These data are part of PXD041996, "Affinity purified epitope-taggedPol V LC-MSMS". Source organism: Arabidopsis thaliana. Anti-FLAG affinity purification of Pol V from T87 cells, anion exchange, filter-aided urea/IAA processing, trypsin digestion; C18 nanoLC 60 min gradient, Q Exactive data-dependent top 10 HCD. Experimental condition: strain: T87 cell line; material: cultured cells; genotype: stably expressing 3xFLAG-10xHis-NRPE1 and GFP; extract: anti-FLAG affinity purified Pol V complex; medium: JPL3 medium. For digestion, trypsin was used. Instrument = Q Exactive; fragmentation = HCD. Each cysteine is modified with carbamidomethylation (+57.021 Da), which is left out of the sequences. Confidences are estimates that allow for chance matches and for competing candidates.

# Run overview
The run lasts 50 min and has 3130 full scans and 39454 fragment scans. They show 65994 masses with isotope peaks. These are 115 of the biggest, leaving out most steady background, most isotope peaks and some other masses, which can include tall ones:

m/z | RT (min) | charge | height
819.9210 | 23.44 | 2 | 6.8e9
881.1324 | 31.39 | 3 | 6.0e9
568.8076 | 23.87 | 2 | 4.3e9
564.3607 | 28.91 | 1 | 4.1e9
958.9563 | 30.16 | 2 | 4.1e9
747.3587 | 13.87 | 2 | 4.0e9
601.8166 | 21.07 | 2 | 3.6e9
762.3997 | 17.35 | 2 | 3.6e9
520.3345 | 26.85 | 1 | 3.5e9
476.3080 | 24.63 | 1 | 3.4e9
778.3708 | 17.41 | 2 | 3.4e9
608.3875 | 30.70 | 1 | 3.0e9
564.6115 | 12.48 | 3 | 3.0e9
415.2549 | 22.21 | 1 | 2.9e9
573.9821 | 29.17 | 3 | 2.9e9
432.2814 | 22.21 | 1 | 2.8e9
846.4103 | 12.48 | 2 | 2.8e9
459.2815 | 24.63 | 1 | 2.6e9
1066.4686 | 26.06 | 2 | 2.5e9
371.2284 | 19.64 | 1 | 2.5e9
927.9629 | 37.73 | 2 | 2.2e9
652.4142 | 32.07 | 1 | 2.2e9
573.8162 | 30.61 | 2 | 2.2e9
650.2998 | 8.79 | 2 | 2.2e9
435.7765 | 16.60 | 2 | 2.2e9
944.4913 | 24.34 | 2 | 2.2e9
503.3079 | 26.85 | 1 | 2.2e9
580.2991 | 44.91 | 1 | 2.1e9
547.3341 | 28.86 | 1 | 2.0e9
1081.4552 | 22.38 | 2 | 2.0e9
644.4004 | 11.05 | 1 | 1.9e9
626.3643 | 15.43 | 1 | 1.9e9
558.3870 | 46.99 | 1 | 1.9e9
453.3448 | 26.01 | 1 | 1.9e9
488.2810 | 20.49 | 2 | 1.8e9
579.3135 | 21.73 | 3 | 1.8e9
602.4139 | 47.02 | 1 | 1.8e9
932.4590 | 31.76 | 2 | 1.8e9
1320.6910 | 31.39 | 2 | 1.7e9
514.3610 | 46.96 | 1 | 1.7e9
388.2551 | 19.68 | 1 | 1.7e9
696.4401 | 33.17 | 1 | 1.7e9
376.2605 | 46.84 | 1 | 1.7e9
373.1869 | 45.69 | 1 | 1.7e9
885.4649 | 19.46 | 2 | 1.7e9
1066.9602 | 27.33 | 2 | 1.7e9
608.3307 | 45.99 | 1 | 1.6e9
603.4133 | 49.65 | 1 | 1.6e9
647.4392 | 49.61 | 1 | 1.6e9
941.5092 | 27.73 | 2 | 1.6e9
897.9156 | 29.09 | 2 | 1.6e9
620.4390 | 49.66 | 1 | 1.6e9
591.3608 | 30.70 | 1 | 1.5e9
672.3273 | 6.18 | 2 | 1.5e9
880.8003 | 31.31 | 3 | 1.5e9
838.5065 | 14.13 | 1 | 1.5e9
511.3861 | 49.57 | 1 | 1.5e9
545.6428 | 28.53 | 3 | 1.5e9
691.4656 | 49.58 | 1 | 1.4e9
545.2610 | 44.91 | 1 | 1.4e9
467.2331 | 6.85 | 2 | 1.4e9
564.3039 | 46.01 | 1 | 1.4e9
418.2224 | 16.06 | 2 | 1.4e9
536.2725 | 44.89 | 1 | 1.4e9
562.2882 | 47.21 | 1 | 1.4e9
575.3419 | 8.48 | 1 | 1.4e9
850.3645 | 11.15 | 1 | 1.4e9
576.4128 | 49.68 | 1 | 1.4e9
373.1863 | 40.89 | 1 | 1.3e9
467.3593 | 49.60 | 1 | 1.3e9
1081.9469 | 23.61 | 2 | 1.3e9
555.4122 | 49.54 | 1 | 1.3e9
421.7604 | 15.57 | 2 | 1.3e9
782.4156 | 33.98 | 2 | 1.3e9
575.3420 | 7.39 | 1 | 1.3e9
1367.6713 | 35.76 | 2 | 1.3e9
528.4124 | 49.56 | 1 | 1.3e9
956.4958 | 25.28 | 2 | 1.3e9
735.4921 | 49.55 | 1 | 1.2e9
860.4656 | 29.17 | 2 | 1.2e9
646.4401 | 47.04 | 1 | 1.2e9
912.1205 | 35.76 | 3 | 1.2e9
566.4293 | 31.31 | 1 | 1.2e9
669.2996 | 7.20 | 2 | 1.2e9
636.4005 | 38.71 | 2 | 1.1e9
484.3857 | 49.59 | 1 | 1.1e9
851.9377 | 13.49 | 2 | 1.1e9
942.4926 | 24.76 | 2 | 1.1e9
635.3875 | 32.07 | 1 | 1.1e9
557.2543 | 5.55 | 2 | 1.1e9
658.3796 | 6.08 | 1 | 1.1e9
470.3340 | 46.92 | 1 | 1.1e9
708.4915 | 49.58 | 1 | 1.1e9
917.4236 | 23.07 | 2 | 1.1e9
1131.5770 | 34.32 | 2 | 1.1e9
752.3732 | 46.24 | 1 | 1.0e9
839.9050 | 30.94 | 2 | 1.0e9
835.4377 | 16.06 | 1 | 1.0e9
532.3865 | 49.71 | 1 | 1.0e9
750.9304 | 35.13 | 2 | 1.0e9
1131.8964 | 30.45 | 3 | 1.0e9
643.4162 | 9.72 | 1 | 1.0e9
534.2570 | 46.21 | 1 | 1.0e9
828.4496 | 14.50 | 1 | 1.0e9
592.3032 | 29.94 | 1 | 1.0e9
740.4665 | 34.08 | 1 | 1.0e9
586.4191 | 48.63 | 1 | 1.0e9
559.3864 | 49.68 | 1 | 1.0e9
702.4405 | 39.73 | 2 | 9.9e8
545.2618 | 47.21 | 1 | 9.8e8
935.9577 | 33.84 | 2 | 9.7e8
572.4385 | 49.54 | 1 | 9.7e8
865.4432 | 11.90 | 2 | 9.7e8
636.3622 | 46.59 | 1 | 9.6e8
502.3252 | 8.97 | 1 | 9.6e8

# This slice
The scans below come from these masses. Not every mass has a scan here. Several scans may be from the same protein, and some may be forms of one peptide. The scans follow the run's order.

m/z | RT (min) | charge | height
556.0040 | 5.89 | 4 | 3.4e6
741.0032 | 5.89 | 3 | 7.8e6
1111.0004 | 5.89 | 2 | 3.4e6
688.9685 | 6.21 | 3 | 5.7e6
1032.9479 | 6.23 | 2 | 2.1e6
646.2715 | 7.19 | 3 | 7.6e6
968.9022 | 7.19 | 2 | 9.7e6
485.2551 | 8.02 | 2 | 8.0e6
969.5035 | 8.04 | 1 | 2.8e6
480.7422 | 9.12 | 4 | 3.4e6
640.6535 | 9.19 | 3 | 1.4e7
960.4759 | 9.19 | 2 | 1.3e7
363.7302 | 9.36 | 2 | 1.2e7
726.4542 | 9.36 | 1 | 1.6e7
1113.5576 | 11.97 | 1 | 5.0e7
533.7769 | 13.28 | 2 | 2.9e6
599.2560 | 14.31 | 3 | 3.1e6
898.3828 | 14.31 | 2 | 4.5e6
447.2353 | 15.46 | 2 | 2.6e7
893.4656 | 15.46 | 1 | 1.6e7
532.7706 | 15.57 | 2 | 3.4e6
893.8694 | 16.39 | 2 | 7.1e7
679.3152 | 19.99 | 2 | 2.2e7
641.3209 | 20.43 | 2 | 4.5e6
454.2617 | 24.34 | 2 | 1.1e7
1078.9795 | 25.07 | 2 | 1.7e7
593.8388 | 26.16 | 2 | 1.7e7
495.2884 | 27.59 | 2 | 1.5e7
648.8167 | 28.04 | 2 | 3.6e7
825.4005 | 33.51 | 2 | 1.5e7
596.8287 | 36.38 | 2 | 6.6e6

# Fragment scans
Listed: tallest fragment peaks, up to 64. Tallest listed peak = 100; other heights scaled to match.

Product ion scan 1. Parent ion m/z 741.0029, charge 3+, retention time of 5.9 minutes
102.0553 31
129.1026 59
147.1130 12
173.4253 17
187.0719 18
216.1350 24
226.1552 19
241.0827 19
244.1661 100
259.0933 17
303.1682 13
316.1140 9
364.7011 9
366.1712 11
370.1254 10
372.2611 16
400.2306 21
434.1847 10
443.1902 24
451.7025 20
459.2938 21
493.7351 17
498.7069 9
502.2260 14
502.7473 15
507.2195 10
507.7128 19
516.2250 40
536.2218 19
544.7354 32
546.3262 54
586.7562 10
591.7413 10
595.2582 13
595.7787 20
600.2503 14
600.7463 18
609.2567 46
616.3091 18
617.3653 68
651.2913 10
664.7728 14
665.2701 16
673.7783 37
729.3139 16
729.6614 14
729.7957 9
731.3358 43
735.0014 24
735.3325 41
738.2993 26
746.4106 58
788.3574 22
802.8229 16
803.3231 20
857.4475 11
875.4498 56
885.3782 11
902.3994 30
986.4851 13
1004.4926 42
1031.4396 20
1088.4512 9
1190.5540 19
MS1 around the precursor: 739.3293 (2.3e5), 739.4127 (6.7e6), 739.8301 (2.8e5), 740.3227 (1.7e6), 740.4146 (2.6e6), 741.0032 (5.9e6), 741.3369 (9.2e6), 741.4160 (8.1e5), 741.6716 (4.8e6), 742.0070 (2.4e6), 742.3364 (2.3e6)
Peak identities:
y1 147.1130
y2 244.1661
y3 372.2611
y4 459.2938
y5 546.3262
y6 617.3653
y7 746.4106
y8 875.4498
y9 1004.4926
y9++ 502.7473
y11 1190.5540
y11++ 595.7787
b3 400.2306
b5 616.3091
b6 731.3358
b6++ 366.1712
b7 788.3574
b8 902.3994
b8++ 451.7025
b9 1031.4396
b9++ 516.2250
b10++ 544.7354
b11++ 609.2567
b12++ 673.7783
b13++ 738.2993
b14++ 802.8229
y1-H2O 129.1026
y2-H2O 226.1552
y7-H2O++ 364.7011
y8-H2O 857.4475
y9-H2O 986.4851
y12-H2O++ 651.2913
b8-NH3 885.3782
b8-NH3++ 443.1902
b9-H2O++ 507.2195
b9-NH3++ 507.7128
b10-NH3++ 536.2218
b11-H2O++ 600.2503
b11-NH3++ 600.7463
b12-H2O++ 664.7728
b12-NH3++ 665.2701
precursor-H2O+++ 735.0014
precursor-NH3+++ 735.3325
int. EG 187.0719
int. SK 216.1350
int. EE-H2O 241.0827
int. EE 259.0933
int. SSK 303.1682
int. EGE 316.1140
immonium E 102.0553
b14++ 13C 803.3231
Putative peptide: RKDSEDGNEGEEEEASSKPK
Probability correct: 0.99

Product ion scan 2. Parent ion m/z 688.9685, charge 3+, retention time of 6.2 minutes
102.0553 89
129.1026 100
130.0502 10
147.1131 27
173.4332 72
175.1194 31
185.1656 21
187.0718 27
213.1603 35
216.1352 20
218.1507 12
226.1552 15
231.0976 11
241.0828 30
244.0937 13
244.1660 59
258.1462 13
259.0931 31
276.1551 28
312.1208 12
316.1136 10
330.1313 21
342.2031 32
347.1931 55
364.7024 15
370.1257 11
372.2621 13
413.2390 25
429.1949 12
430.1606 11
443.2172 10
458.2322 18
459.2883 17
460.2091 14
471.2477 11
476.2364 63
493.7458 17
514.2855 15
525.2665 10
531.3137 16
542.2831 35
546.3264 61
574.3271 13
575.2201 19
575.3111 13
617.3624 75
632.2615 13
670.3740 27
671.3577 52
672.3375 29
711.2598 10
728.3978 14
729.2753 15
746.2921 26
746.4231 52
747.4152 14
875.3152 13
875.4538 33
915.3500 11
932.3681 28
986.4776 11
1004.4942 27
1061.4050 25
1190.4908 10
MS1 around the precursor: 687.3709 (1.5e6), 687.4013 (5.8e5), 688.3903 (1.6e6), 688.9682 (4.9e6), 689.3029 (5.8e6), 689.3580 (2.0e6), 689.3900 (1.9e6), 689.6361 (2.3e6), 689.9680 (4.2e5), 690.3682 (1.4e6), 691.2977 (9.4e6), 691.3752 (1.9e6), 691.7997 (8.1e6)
Compared with scan 1, this peptide measures about 156.10 Da lighter. Shared peaks include scan 1's y1, y2, y3, y4, y5, y6, y8 and y9. Moved by the same mass: that scan's b5 to 460.2091 (b4 here), b6 to 575.2201 (b5 here), b7 to 632.2615 (b6 here), b8 to 746.2921 (b7 here).
Peak identities:
y1 147.1131
y2 244.1660
y3 372.2621
y4 459.2883
y5 546.3264
y6 617.3624
y8 875.4538
y9 1004.4942
b4 460.2091
b5 575.2201
b6 632.2615
b7 746.2921
b9 932.3681
b10 1061.4050
y1-H2O 129.1026
y2-H2O 226.1552
y7-H2O 728.3978
y7-H2O++ 364.7024
y9-H2O 986.4776
y9-H2O++ 493.7458
b7-NH3 729.2753
b9-NH3 915.3500
a2 216.1352
int. EEA-H2O 312.1208
int. EGE 316.1136
int. EEA 330.1313
int. NEGE 430.1606
immonium E 102.0553
Putative peptide: KDSEDGNEGEEEEASSKPK
Probability correct: 0.99

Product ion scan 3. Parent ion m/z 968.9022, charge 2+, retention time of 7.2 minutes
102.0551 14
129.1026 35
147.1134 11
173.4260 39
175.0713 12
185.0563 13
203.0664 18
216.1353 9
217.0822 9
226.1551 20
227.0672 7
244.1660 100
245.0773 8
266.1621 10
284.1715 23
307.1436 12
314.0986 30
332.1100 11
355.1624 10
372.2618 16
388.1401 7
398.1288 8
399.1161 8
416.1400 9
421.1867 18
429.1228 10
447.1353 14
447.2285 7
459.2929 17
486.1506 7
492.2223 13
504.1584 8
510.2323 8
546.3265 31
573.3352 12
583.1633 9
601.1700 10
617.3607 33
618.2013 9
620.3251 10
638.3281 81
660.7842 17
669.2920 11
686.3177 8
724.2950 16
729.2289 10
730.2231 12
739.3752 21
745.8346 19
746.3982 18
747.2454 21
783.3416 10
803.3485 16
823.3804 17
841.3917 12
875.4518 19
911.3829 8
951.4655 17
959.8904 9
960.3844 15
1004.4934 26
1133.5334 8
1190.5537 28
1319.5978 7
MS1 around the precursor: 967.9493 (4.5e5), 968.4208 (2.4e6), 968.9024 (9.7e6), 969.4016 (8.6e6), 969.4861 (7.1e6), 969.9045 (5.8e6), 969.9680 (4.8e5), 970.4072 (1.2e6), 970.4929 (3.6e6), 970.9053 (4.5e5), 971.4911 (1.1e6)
Relative to scan 2, the neutral mass is about 128.09 Da lighter. The peaks in common include scan 2's y1, y2, y3, y4, y5, y6, y8 and y9. Shifted by that mass: scan 2's b4 to 332.1100 (b3 here), b5 to 447.1353 (b4 here), b6 to 504.1584 (b5 here), b7 to 618.2013 (b6 here).
Peak identities:
y1 147.1134
y2 244.1660
y3 372.2618
y4 459.2929
y5 546.3265
y6 617.3607
y7 746.3982
y8 875.4518
y9 1004.4934
y10 1133.5334
y11 1190.5537
y12 1319.5978
y14++ 745.8346
y15++ 803.3485
y17++ 911.3829
b2 203.0664
b3 332.1100
b4 447.1353
b5 504.1584
b6 618.2013
b7 747.2454
y1-H2O 129.1026
y2-H2O 226.1551
b2-H2O 185.0563
b3-H2O 314.0986
b4-H2O 429.1228
b5-H2O 486.1506
b6-NH3 601.1700
b7-H2O 729.2289
b7-NH3 730.2231
a2 175.0713
precursor-H2O++ 959.8904
precursor-NH3++ 960.3844
int. SK 216.1353
int. SE 217.0822
int. ED-H2O 227.0672
int. ED 245.0773
int. EDGN 416.1400
immonium E 102.0551
Putative peptide: DSEDGNEGEEEEASSKPK
Probability correct: 0.99

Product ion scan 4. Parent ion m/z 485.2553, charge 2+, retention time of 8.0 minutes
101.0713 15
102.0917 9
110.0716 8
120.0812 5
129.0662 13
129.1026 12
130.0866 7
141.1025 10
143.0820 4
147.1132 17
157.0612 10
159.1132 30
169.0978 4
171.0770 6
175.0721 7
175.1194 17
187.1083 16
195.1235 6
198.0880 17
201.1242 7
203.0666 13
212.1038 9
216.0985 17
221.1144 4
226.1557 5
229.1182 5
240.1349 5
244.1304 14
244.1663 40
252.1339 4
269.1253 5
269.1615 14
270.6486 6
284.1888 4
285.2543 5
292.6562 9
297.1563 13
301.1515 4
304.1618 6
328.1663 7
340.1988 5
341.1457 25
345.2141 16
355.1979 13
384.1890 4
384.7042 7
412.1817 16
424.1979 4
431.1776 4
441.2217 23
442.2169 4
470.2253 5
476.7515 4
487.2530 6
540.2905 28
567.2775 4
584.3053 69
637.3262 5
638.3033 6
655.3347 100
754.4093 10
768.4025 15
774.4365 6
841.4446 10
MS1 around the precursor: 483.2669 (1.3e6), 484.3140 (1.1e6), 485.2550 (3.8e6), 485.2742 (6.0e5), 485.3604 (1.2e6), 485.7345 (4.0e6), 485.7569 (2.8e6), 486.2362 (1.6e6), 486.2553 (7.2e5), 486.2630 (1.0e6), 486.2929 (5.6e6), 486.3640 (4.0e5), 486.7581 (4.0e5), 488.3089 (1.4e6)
Peak identities:
y1 147.1132
y2 244.1663
y4 487.2530
y5 584.3053
y5++ 292.6562
y7 754.4093
y8 841.4446
b2 129.0662
b3 216.0985
y1-H2O 129.1026
y1-NH3 130.0866
y2-H2O 226.1557
y3-H2O 355.1979
y4-NH3 470.2253
y5-NH3 567.2775
y6-H2O 637.3262
b3-H2O 198.0880
b4-H2O 297.1563
a2 101.0713
int. AP-CO 141.1025
int. SV-CO 159.1132
int. AP 169.0978
int. SV 187.1083
int. PN 212.1038
int. PNE 341.1457
int. APNE 412.1817
Putative peptide: GASVAPNEPK
Probability correct: 0.99

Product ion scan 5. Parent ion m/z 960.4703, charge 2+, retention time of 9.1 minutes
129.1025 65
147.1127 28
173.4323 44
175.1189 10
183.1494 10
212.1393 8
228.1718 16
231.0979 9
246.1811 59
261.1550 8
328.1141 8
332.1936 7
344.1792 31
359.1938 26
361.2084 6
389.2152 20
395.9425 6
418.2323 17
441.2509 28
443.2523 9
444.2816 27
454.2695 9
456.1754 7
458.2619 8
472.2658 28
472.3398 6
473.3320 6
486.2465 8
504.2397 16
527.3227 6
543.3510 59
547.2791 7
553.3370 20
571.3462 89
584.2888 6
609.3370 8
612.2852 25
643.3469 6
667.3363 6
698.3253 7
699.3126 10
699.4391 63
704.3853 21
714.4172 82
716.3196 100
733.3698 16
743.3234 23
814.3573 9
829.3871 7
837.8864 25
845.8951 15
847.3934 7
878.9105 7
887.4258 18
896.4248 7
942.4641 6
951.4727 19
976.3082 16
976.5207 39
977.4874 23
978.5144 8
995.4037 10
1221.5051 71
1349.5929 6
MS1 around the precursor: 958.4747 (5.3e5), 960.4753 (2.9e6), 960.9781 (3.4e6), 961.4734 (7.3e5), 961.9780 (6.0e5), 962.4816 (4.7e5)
Peak identities:
y1 147.1127
y2 246.1811
y3 361.2084
y4 418.2323
y5 547.2791
y9 995.4037
y11 1221.5051
y12 1349.5929
y15++ 845.8951
y16++ 896.4248
b3 359.1938
b5 571.3462
b6 699.4391
b15++ 837.8864
b16++ 887.4258
y1-H2O 129.1025
y2-H2O 228.1718
y3-NH3 344.1792
y13-NH3++ 716.3196
b2-H2O 212.1393
b4-H2O 454.2695
b5-H2O 553.3370
b16-NH3++ 878.9105
a5 543.3510
precursor-H2O++ 951.4727
int. TE 231.0979
int. TEIV 443.2523
Putative peptide: KTEIVKPESCSNEGDVK
Probability correct: 0.90

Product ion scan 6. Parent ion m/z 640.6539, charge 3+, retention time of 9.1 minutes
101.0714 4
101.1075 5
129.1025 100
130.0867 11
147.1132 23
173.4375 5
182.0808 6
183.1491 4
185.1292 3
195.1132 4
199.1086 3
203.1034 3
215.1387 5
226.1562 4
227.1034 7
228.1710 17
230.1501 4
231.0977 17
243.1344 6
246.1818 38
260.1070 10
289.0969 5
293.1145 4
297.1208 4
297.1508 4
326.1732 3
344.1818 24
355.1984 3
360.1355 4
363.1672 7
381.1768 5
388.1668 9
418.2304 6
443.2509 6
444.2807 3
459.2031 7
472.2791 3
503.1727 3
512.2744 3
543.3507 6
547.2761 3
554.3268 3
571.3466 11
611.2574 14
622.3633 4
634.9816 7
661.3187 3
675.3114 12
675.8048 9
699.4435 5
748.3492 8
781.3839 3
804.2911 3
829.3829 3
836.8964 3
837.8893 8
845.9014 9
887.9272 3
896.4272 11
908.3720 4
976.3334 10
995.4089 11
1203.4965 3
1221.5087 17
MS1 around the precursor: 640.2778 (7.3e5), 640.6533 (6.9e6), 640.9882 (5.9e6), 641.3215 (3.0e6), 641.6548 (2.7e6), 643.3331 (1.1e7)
The same neutral mass as scan 5, in a different charge state and at about the same time. Shared peaks include scan 5's y1, y2, y4, y5, y9, y11, y15++ and y16++.
Peak identities:
y1 147.1132
y2 246.1818
y4 418.2304
y5 547.2761
y6 661.3187
y7 748.3492
y8 908.3720
y9 995.4089
y11 1221.5087
y11++ 611.2574
y12++ 675.3114
y14++ 781.3839
y15++ 845.9014
y16++ 896.4272
b2 230.1501
b4 472.2791
b5 571.3466
b6 699.4435
b15++ 837.8893
y1-H2O 129.1025
y1-NH3 130.0867
y2-H2O 228.1710
y3-NH3 344.1818
y11-H2O 1203.4965
y15-H2O++ 836.8964
b5-NH3 554.3268
b15-NH3++ 829.3829
a1 101.1075
a4 444.2807
a5 543.3507
precursor-NH3+++ 634.9816
int. PE-CO 199.1086
int. TE-CO 203.1034
int. EI-CO 215.1387
int. KP 226.1562
int. PE 227.1034
int. TE 231.0977
int. EI 243.1344
int. KPE 355.1984
int. TEIV 443.2509
Putative peptide: KTEIVKPESCSNEGDVK
Probability correct: 0.99

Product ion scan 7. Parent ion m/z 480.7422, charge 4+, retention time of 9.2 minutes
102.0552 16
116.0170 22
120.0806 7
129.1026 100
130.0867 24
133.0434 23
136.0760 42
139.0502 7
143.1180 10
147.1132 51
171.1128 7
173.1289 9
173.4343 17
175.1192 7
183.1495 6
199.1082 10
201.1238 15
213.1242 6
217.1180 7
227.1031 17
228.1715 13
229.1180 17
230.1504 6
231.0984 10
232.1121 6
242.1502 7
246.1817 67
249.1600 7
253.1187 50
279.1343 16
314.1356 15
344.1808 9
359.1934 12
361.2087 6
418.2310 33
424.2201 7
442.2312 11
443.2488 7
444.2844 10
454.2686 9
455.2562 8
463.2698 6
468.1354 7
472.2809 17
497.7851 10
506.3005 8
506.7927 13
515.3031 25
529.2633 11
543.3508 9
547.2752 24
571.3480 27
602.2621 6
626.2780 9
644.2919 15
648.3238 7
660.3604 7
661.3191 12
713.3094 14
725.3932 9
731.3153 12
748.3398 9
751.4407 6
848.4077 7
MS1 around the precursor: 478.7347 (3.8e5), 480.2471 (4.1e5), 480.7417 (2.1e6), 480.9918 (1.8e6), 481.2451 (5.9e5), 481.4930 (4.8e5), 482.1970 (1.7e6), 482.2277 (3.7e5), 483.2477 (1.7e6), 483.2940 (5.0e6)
The same neutral mass as scan 6, at another charge and at about the same time. The peaks in common include that scan's b4, b5, y1, y2, y4, y5, y6 and y7.
Peak identities:
y1 147.1132
y2 246.1817
y3 361.2087
y4 418.2310
y5 547.2752
y6 661.3191
y7 748.3398
b2 230.1504
b3 359.1934
b4 472.2809
b5 571.3480
b8++ 463.2698
b9++ 506.7927
y1-H2O 129.1026
y1-NH3 130.0867
y2-H2O 228.1715
y3-NH3 344.1808
y5-H2O 529.2633
y6-NH3 644.2919
y7-NH3 731.3153
y11-H2O++ 602.2621
b2-NH3 213.1242
b4-H2O 454.2686
b4-NH3 455.2562
b9-H2O++ 497.7851
a4 444.2844
a5 543.3508
int. PES 314.1356
int. KPES 442.2312
int. TEIV 443.2488
immonium E 102.0552
immonium C(cam) 133.0434
Putative peptide: KTEIVKPESCSNEGDVK
Probability correct: 0.99

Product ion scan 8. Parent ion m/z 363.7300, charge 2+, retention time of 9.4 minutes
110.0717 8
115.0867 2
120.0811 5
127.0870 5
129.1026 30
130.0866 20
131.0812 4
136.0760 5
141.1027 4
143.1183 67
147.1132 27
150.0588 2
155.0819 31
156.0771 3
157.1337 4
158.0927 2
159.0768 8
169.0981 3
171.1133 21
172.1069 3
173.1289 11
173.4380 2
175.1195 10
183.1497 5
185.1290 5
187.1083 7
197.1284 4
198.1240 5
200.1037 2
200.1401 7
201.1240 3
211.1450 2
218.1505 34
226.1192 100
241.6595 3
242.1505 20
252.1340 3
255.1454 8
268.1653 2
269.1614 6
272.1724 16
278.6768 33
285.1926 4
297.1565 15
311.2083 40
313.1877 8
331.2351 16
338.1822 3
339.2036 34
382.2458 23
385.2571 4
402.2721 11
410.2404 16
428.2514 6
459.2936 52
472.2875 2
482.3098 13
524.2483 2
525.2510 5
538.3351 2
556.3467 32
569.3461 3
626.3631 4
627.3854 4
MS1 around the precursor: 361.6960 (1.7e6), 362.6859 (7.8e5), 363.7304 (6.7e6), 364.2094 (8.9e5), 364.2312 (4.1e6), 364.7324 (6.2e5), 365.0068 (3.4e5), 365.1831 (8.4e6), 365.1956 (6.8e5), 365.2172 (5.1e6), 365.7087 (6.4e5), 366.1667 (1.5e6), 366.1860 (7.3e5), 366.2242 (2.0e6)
Peak identities:
y1 147.1132
y2 218.1505
y3 331.2351
y4 402.2721
y5 459.2936
y6 556.3467
y6++ 278.6768
y7 627.3854
b2 171.1133
b3 268.1653
y1-H2O 129.1026
y1-NH3 130.0866
y2-H2O 200.1401
y2-NH3 201.1240
a2 143.1183
int. APG 226.1192
int. GAL 242.1505
int. APGA 297.1565
int. GALA 313.1877
int. PGAL 339.2036
int. PGALA 410.2404
Putative peptide: VAPGALAK
Probability correct: 0.99

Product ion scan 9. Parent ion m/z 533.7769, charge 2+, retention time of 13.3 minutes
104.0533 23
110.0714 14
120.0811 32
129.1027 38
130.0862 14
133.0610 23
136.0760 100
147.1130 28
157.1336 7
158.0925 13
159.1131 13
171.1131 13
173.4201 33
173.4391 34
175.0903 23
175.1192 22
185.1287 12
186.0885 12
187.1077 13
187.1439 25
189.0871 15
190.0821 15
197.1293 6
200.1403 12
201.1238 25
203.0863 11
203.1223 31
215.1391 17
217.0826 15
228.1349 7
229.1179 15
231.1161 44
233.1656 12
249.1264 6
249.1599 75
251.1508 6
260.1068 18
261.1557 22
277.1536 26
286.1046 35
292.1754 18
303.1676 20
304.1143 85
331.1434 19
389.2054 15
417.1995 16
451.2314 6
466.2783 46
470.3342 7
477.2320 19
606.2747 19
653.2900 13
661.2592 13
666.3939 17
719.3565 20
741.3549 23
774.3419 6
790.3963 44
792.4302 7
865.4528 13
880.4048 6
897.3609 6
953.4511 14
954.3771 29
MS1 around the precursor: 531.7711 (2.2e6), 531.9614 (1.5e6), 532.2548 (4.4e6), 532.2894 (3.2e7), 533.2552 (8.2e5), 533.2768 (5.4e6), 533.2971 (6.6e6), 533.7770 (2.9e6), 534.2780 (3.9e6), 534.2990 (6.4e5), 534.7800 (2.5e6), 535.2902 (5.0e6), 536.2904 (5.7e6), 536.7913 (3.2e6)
Peak identities:
y1 147.1130
y2 261.1557
y4 477.2320
y5 606.2747
y6 719.3565
y7 790.3963
y8 953.4511
b2 277.1536
y1-H2O 129.1027
y1-NH3 130.0862
a2 249.1599
immonium Y 136.0760
Putative peptide: LYAIESENK
Probability correct: 0.99

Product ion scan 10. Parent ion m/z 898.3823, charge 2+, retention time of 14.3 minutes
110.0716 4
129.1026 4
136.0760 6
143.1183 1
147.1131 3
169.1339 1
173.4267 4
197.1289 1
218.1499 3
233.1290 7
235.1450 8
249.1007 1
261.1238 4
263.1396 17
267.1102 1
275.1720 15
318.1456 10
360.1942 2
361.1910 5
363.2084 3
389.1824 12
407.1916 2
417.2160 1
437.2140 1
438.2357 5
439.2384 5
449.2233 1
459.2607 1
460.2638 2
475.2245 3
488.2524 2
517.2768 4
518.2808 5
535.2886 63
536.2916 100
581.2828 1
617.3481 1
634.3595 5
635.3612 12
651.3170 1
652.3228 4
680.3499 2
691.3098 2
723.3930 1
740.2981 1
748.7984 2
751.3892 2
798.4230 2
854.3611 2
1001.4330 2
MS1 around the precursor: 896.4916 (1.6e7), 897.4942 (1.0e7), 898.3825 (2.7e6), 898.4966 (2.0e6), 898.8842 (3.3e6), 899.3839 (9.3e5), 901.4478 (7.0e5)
Peak identities:
y4 475.2245
y7 854.3611
y8 1001.4330
y12++ 748.7984
b4 437.2140
y12-NH3++ 740.2981
a2 143.1183
immonium H 110.0716
immonium Y 136.0760
Putative peptide: GLEHNDEFYTDENGR
Probability correct: 0.85

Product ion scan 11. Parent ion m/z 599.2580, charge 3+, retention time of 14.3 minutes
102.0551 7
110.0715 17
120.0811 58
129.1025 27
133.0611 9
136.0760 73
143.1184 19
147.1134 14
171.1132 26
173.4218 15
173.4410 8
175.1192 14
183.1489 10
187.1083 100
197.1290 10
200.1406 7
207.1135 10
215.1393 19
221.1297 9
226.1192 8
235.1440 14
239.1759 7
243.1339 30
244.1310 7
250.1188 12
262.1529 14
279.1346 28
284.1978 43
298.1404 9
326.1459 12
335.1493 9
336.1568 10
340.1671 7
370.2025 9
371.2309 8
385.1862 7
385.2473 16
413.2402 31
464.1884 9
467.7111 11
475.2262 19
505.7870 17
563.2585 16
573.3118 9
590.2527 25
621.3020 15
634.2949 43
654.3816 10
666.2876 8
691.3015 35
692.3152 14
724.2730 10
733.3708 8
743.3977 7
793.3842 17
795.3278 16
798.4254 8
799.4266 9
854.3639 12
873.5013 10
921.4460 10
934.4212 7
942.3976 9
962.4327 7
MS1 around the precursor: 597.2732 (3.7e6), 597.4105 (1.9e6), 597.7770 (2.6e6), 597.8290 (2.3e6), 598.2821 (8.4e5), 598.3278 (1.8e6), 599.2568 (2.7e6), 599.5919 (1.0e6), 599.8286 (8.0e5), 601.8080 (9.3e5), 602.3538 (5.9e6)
Peak identities:
y1 175.1192
y4 475.2262
y5 590.2527
y6 691.3015
y7 854.3639
b2 171.1132
b6 666.2876
b7 795.3278
b8 942.3976
a2 143.1184
immonium E 102.0551
immonium H 110.0715
immonium F 120.0811
immonium Y 136.0760
Putative peptide: GLEHNDEFYTDENGR
Probability correct: 0.99

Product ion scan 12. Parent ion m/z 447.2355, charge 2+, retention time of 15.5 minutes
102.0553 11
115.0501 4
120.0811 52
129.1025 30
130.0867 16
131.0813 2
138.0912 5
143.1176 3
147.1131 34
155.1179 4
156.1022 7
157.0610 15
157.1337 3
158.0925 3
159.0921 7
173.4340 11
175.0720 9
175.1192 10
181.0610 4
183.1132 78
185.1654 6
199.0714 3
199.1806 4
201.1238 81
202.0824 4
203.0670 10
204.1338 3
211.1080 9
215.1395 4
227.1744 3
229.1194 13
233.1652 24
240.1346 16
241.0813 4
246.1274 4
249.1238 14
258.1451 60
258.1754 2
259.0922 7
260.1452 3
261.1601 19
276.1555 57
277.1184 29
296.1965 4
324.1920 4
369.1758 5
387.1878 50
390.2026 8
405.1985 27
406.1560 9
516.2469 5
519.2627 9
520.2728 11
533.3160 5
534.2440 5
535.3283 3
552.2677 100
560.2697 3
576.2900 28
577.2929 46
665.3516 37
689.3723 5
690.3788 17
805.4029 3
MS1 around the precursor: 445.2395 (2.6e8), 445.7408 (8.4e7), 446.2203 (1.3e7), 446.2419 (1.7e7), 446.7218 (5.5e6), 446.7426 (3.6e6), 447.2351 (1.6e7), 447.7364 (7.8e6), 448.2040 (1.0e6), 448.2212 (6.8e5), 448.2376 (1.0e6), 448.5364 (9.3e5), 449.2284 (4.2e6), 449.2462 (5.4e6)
Peak identities:
y1 147.1131
y2 276.1555
y3 405.1985
y4 552.2677
y5 665.3516
b2 229.1194
y1-H2O 129.1025
y1-NH3 130.0867
y2-H2O 258.1451
y3-H2O 387.1878
b2-H2O 211.1080
b3-H2O 324.1920
a1 102.0553
a2 201.1238
int. IF-CO 233.1652
int. EE-H2O 241.0813
int. FE-CO 249.1238
int. EE 259.0922
int. IF 261.1601
int. FE 277.1184
int. IFE 390.2026
immonium F 120.0811
Putative peptide: EVIFEEK
Probability correct: 0.99

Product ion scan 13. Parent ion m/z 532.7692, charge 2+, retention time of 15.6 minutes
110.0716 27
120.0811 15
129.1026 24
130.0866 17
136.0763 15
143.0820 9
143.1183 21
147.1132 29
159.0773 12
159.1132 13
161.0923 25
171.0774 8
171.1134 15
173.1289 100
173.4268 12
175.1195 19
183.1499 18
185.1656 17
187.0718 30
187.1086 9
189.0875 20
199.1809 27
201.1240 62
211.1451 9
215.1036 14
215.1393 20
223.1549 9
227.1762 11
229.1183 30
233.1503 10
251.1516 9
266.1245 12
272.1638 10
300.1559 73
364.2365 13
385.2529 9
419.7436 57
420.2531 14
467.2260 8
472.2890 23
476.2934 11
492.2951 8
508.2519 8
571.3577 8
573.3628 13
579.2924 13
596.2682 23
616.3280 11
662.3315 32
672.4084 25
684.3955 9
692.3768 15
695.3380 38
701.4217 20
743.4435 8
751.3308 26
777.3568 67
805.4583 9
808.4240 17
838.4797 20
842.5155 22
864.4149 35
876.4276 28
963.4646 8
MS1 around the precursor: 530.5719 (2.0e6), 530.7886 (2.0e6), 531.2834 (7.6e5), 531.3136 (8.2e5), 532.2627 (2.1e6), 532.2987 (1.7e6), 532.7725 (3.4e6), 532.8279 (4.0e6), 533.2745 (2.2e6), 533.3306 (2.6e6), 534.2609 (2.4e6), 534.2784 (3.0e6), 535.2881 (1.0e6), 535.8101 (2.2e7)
Peak identities:
y1 147.1132
y7 751.3308
y8 864.4149
b2 201.1240
y1-H2O 129.1026
y1-NH3 130.0866
a2 173.1289
Putative peptide: TVLGSMEEAK
Probability correct: 0.80

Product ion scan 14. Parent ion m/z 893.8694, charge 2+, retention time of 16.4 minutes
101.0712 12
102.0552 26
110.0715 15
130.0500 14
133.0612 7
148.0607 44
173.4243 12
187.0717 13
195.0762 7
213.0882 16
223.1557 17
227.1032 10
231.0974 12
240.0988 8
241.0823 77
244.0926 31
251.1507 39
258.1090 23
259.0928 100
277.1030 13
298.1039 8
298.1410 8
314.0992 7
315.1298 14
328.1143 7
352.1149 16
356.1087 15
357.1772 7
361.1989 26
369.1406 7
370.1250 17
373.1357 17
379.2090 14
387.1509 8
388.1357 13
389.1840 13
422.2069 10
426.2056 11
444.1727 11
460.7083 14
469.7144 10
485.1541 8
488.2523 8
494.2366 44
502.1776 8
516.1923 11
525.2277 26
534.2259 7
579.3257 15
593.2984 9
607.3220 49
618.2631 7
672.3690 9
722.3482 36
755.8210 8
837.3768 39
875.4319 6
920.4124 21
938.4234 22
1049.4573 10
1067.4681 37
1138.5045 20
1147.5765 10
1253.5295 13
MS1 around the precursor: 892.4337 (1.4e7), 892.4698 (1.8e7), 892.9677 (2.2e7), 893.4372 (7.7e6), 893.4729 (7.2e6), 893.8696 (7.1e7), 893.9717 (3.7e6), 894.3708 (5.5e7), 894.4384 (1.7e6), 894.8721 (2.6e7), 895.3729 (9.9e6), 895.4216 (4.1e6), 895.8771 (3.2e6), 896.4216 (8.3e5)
Peak identities:
y1 148.0607
y2 277.1030
b2 251.1507
b3 379.2090
b4 494.2366
b5 607.3220
b6 722.3482
b7 837.3768
b8 938.4234
b8++ 469.7144
b9 1067.4681
b10 1138.5045
b11 1253.5295
b13++ 755.8210
y1-H2O 130.0500
y2-H2O 259.0928
y3-H2O 388.1357
y4-H2O 516.1923
b3-H2O 361.1989
b8-H2O 920.4124
b8-H2O++ 460.7083
b9-H2O 1049.4573
b9-H2O++ 525.2277
b11-H2O++ 618.2631
a2 223.1557
a5 579.3257
int. AD 187.0717
int. TE-H2O 213.0882
int. TE 231.0974
int. QE-H2O 240.0988
int. QD 244.0926
int. QE 258.1090
int. ADQ 315.1298
int. LQD 357.1772
int. QEE-H2O 369.1406
int. DQE 373.1357
int. QEE 387.1509
int. EADQ 444.1727
int. DQEE 502.1776
immonium Q 101.0712
immonium E 102.0552
immonium H 110.0715
Putative peptide: HLQDIDDTEADQEEE
Probability correct: 0.99

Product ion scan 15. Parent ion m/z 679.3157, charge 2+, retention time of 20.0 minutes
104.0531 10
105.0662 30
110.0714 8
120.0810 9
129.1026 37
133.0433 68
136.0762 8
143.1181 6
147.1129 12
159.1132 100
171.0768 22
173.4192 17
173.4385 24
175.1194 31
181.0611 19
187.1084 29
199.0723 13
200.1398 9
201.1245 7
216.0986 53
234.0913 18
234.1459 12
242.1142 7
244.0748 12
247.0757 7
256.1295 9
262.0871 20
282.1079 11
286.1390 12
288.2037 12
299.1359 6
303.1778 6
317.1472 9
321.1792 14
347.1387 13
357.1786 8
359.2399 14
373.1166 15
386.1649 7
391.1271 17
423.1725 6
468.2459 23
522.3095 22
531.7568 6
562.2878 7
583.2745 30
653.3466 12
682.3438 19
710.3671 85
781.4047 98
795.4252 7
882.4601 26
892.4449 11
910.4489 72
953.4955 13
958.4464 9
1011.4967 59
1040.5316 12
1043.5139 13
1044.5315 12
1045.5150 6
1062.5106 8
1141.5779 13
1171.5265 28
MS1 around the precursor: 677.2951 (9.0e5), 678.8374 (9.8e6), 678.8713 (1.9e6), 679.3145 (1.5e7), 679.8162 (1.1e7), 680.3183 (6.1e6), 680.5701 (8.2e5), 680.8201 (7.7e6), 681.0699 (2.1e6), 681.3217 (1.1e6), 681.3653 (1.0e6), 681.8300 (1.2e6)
Peak identities:
y1 175.1194
y2 288.2037
y3 359.2399
y4 522.3095
y5 653.3466
y6 710.3671
y7 781.4047
y8 910.4489
y9 1011.4967
y10 1171.5265
b2 187.1084
b3 347.1387
y8-H2O 892.4449
a2 159.1132
int. CT-CO 234.0913
int. CT-H2O 244.0748
int. CT 262.0871
int. CTE-H2O 373.1166
int. CTE 391.1271
int. AGMY 423.1725
immonium M 104.0531
immonium C(cam) 133.0433
immonium Y 136.0762
Putative peptide: SVCTEAGMYAIR
Probability correct: 0.99

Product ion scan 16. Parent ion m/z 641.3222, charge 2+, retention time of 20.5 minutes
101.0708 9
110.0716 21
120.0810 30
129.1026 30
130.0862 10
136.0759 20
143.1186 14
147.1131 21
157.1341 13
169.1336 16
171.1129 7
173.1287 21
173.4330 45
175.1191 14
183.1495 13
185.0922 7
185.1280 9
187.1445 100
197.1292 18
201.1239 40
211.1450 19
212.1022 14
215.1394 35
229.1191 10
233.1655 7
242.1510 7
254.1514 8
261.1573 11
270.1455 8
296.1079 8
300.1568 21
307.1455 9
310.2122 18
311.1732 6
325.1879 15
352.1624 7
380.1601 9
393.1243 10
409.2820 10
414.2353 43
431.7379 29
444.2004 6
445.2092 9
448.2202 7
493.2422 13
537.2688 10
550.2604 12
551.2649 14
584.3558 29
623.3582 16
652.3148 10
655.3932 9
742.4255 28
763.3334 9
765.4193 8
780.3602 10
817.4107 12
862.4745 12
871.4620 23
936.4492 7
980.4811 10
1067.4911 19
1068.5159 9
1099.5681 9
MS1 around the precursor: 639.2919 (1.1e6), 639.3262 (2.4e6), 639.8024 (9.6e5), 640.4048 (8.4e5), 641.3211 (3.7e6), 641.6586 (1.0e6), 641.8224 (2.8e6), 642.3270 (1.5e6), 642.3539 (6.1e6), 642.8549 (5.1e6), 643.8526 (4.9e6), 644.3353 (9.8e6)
Peak identities:
y1 147.1131
y2 261.1573
y4 537.2688
y6 780.3602
y8 980.4811
y9 1067.4911
b2 215.1394
y1-H2O 129.1026
y1-NH3 130.0862
y6-NH3 763.3334
b2-H2O 197.1292
a2 187.1445
immonium Q 101.0708
immonium F 120.0810
Putative peptide: TLSSIQDFENK
Probability correct: 0.99

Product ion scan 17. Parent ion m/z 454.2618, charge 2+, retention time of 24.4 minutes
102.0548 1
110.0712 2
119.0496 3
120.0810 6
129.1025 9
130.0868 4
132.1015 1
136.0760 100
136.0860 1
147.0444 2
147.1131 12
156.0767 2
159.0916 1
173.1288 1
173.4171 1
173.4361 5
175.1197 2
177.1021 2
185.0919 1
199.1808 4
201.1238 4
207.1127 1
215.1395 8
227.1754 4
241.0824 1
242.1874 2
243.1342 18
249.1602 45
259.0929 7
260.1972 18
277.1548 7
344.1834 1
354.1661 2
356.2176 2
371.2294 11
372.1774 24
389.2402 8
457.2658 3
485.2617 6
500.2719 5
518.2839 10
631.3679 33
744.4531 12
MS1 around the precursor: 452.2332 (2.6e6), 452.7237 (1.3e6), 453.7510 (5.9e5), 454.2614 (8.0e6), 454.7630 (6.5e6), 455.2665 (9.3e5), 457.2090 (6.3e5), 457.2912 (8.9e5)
Peak identities:
y1 147.1131
y2 260.1972
y3 389.2402
y4 518.2839
y5 631.3679
y6 744.4531
b2 277.1548
y1-H2O 129.1025
y1-NH3 130.0868
y2-H2O 242.1874
y3-H2O 371.2294
y4-H2O 500.2719
a2 249.1602
int. LL-CO 199.1808
int. LE-CO 215.1395
int. LL 227.1754
int. EE-H2O 241.0824
int. LE 243.1342
int. EE 259.0929
int. LEE-H2O 354.1661
int. LLE 356.2176
int. LEE 372.1774
int. LLEE 485.2617
immonium E 102.0548
immonium Y 136.0760
Putative peptide: YLLEELK
Probability correct: 0.95

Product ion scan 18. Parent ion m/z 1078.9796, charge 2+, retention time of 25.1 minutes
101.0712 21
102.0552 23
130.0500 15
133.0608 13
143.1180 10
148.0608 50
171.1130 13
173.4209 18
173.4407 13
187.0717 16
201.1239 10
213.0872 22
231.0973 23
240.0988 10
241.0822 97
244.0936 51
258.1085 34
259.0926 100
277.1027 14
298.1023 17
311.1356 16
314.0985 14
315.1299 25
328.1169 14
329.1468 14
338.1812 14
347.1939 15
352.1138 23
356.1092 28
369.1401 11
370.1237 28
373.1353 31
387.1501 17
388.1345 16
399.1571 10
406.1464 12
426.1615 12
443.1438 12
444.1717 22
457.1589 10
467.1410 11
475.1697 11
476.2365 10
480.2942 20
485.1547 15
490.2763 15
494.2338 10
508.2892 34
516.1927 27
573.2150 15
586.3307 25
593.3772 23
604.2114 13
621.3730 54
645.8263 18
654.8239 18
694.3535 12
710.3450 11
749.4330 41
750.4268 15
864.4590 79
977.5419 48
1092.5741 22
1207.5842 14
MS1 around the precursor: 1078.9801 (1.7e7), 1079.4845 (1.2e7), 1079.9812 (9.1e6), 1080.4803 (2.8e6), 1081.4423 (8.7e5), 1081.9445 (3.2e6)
Compared with scan 14, the neutral mass is about 370.22 Da heavier. Shared peaks include that scan's y1 and y2. Shifted by that mass: scan 14's b2 to 621.3730 (b6 here), b3 to 749.4330 (b7 here), b4 to 864.4590 (b8 here), b5 to 977.5419 (b9 here), b6 to 1092.5741 (b10 here).
Peak identities:
y1 148.0608
y2 277.1027
y3 406.1464
b2 171.1130
b5 508.2892
b6 621.3730
b7 749.4330
b8 864.4590
b9 977.5419
b10 1092.5741
b12++ 654.8239
y1-H2O 130.0500
y2-H2O 259.0926
y3-H2O 388.1345
y4-H2O 516.1927
b5-H2O 490.2763
b12-H2O++ 645.8263
b13-H2O++ 710.3450
a2 143.1180
a5 480.2942
a6 593.3772
int. AD 187.0717
int. LS 201.1239
int. TE-H2O 213.0872
int. TE 231.0973
int. QE-H2O 240.0988
int. QD 244.0936
int. QE 258.1085
int. ADQ 315.1299
int. LSH 338.1812
int. QEE-H2O 369.1401
int. DQE 373.1353
int. QEE 387.1501
int. EADQ 444.1717
int. HLQD 494.2338
immonium Q 101.0712
immonium E 102.0552
Putative peptide: VALSHLQDIDDTEADQEEE
Probability correct: 0.99

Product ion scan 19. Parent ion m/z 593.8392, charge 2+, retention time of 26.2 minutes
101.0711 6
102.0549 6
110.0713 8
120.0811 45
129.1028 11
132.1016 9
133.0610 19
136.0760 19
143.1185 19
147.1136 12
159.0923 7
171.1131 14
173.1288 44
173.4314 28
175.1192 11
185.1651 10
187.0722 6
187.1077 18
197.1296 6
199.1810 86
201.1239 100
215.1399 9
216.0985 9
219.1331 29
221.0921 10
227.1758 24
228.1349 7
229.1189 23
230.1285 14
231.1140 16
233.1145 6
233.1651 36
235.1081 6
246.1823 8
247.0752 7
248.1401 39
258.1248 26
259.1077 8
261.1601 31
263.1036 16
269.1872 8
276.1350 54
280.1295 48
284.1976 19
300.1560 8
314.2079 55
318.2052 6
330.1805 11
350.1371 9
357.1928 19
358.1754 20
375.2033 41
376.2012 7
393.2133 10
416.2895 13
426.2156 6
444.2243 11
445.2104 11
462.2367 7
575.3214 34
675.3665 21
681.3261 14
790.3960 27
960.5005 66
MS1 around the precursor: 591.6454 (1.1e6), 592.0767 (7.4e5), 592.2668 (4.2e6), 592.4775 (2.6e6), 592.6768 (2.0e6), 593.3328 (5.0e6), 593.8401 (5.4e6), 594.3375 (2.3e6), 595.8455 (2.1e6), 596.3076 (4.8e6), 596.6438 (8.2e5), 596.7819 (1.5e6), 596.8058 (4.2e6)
Peak identities:
y1 147.1136
y2 246.1823
y4 416.2895
y7 675.3665
y8 790.3960
y10 960.5005
b2 227.1758
b3 284.1976
y1-H2O 129.1028
a2 199.1810
Putative peptide: LIGIDGSDGIVK
Probability correct: 0.99

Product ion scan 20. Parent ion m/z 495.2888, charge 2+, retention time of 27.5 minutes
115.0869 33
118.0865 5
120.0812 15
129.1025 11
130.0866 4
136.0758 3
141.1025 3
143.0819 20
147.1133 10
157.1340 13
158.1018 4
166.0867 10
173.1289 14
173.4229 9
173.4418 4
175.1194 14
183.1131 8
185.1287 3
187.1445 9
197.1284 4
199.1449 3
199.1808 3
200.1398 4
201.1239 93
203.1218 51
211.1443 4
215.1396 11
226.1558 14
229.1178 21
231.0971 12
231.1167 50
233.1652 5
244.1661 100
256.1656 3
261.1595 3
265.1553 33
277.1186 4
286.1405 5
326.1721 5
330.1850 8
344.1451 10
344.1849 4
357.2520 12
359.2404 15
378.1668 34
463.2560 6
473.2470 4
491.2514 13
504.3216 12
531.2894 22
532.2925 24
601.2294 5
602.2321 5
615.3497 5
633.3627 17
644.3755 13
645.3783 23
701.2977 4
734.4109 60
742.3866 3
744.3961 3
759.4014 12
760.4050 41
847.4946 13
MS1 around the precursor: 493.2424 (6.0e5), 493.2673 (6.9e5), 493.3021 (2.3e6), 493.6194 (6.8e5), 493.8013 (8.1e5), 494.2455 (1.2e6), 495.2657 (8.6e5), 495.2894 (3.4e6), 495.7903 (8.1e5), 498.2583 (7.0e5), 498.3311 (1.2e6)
Peak identities:
y1 147.1133
y2 244.1661
y3 357.2520
y4 504.3216
y5 633.3627
y6 734.4109
y7 847.4946
b2 143.0819
b3 256.1656
y1-H2O 129.1025
y1-NH3 130.0866
y2-H2O 226.1558
y5-H2O 615.3497
a2 115.0869
int. ITE-H2O 326.1721
int. ITE 344.1849
int. TEF 378.1668
int. ITEF 491.2514
immonium F 120.0812
Putative peptide: AAITEFLPK
Probability correct: 0.99

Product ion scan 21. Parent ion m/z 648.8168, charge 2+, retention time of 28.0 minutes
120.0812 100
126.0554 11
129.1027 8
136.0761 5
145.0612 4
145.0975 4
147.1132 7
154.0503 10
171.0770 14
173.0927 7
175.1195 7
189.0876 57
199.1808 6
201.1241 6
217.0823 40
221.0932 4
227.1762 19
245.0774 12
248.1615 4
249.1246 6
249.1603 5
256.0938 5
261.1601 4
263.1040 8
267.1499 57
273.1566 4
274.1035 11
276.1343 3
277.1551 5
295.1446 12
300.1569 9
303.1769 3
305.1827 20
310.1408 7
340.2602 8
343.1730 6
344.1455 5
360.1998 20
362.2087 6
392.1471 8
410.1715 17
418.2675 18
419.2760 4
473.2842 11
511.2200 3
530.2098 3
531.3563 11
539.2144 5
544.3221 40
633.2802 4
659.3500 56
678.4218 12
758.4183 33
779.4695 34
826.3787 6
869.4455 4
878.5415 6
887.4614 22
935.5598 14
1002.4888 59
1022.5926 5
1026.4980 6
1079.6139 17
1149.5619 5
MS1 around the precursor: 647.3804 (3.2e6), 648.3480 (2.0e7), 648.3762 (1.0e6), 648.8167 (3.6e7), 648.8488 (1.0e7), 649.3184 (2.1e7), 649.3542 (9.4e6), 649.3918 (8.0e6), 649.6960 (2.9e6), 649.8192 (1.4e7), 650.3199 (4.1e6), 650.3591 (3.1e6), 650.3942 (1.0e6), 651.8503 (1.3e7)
Peak identities:
y1 175.1195
y3 303.1769
y4 360.1998
y5 473.2842
y6 544.3221
y7 659.3500
y8 758.4183
y9 887.4614
y10 1002.4888
y11 1149.5619
b2 295.1446
b3 410.1715
b4 539.2144
y4-NH3 343.1730
y9-H2O 869.4455
a2 267.1499
a4 511.2200
int. DE-CO 217.0823
int. DE 245.0774
int. FD 263.1040
int. DAI 300.1569
int. DEV 344.1455
int. FDE 392.1471
immonium F 120.0812
Putative peptide: FFDEVDAIGGAR
Probability correct: 0.99

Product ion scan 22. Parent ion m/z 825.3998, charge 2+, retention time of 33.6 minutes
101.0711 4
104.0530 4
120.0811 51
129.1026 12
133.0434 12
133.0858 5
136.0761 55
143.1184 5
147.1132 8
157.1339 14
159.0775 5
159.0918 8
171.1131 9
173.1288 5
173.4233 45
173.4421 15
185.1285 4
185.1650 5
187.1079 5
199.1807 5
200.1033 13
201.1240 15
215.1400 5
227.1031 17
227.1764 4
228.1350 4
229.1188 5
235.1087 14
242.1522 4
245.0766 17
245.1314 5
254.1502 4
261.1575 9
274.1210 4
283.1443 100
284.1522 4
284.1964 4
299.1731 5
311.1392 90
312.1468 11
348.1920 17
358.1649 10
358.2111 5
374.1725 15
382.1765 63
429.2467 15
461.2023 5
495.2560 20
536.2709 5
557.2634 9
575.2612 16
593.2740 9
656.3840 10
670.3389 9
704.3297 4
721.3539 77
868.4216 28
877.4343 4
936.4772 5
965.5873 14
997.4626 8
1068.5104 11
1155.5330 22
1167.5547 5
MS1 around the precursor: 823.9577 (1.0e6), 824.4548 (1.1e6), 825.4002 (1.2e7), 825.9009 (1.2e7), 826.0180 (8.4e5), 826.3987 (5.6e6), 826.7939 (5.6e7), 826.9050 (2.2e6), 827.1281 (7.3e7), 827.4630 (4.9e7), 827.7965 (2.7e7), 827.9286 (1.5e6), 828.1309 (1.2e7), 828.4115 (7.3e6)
Peak identities:
y1 147.1132
y2 261.1575
y3 348.1920
y6 721.3539
y7 868.4216
y8 997.4626
y9 1068.5104
y12++ 670.3389
b2 311.1392
b3 382.1765
b4 495.2560
b10 1155.5330
y1-H2O 129.1026
y6-NH3 704.3297
a2 283.1443
int. AI-CO 157.1339
int. SA 159.0775
int. IS-CO 173.1288
int. AI 185.1285
int. IS 201.1240
int. PE 227.1031
int. YA 235.1087
int. FP 245.1314
int. EFP 374.1725
int. PEFS 461.2023
immonium F 120.0811
immonium Y 136.0761
Putative peptide: FYAISAEFPEFSNK
Probability correct: 0.99

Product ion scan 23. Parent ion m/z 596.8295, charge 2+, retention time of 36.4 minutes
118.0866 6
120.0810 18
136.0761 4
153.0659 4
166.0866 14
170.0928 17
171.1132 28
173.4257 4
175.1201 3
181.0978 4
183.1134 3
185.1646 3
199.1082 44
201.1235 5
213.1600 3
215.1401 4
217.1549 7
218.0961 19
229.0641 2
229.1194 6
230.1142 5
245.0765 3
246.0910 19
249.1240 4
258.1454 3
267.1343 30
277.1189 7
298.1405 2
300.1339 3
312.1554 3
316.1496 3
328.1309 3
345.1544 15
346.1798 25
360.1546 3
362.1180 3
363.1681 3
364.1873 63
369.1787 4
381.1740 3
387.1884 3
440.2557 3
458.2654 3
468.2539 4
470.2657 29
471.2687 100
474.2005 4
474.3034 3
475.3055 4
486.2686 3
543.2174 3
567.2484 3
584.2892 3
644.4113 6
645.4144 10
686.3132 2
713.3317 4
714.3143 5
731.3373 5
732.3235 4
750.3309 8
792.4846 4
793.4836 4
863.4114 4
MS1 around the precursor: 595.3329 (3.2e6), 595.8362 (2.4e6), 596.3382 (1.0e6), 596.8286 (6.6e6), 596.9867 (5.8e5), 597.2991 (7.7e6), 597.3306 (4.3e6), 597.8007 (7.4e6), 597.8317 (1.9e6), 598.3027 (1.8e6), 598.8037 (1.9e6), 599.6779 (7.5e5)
Peak identities: none
Putative peptide: unknown

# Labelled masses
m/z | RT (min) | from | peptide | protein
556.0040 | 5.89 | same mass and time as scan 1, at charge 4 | RKDSEDGNEGEEEEASSKPK | T18B16.120
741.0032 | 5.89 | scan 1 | RKDSEDGNEGEEEEASSKPK | T18B16.120
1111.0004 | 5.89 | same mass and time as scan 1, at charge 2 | RKDSEDGNEGEEEEASSKPK | T18B16.120
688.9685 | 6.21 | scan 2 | KDSEDGNEGEEEEASSKPK | T18B16.120
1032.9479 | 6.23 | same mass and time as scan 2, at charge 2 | KDSEDGNEGEEEEASSKPK | T18B16.120
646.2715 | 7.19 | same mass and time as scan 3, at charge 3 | DSEDGNEGEEEEASSKPK | T18B16.120
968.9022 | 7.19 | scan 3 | DSEDGNEGEEEEASSKPK | T18B16.120
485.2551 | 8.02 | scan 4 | GASVAPNEPK | SGT1B
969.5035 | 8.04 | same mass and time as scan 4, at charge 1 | GASVAPNEPK | SGT1B
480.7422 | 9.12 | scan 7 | KTEIVKPESCSNEGDVK | T18B16.120
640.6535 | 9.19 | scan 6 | KTEIVKPESCSNEGDVK | T18B16.120
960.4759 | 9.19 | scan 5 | KTEIVKPESCSNEGDVK | T18B16.120
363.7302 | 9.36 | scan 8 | VAPGALAK | EMB1144
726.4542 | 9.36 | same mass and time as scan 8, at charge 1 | VAPGALAK | EMB1144
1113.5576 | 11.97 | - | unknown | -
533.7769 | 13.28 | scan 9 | LYAIESENK | Glutathione S-transferase 3, mitochondrial (F4IBL0)
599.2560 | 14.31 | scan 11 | GLEHNDEFYTDENGR | EMB1144
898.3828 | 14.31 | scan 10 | GLEHNDEFYTDENGR | EMB1144
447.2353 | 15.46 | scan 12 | EVIFEEK | CRT1
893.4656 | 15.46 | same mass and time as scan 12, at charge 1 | EVIFEEK | CRT1
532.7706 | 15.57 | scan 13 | TVLGSMEEAK (uncertain) | MORF9, if the peptide is right
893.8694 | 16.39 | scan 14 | HLQDIDDTEADQEEE | T18B16.120
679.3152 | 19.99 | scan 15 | SVCTEAGMYAIR | RPT1A
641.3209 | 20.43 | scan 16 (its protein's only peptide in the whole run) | TLSSIQDFENK | TRS130 (rests on one peptide)
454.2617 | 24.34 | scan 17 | YLLEELK | Serine/threonine-protein kinase BSK1-like TPR repeats domain-containing protein (A0A654F440)
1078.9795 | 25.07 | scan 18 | VALSHLQDIDDTEADQEEE | T18B16.120
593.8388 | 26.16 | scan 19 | LIGIDGSDGIVK | At4g08350
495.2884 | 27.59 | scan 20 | AAITEFLPK | Glutathione S-transferase 3, mitochondrial (F4IBL0)
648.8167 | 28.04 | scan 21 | FFDEVDAIGGAR | RPT1A
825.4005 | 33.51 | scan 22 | FYAISAEFPEFSNK | CRT1 (or a close relative)
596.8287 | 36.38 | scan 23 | unknown | -

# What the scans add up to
- Scans 1, 2, 3, 5, 6, 7, 14 and 18: 6 peptides of Ankyrin-like protein (T18B16.120, O49673). These scans cover residues 188-204, 208-227 and 231-249 of its 249 residues.
- Scans 8, 10 and 11: 2 peptides of Chorismate synthase, chloroplastic (EMB1144, P57720). These scans cover residues 184-191 and 312-326 of its 436 residues.
- Scans 9 and 20: 2 peptides of Glutathione S-transferase 3, mitochondrial (At1g65820, F4IBL0). These scans cover residues 2-10 and 47-55 of its 194 residues.
- Scans 12 and 22: 2 peptides of Calreticulin-1 (CRT1, O04151). These scans cover residues 23-29 and 77-90 of its 425 residues. 1 of the peptides could also come from a close relative.
- Scans 15 and 21: 2 peptides of 26S proteasome regulatory subunit 7 homolog A (RPT1A, Q9SSB5). These scans cover residues 266-277 and 380-391 of its 426 residues.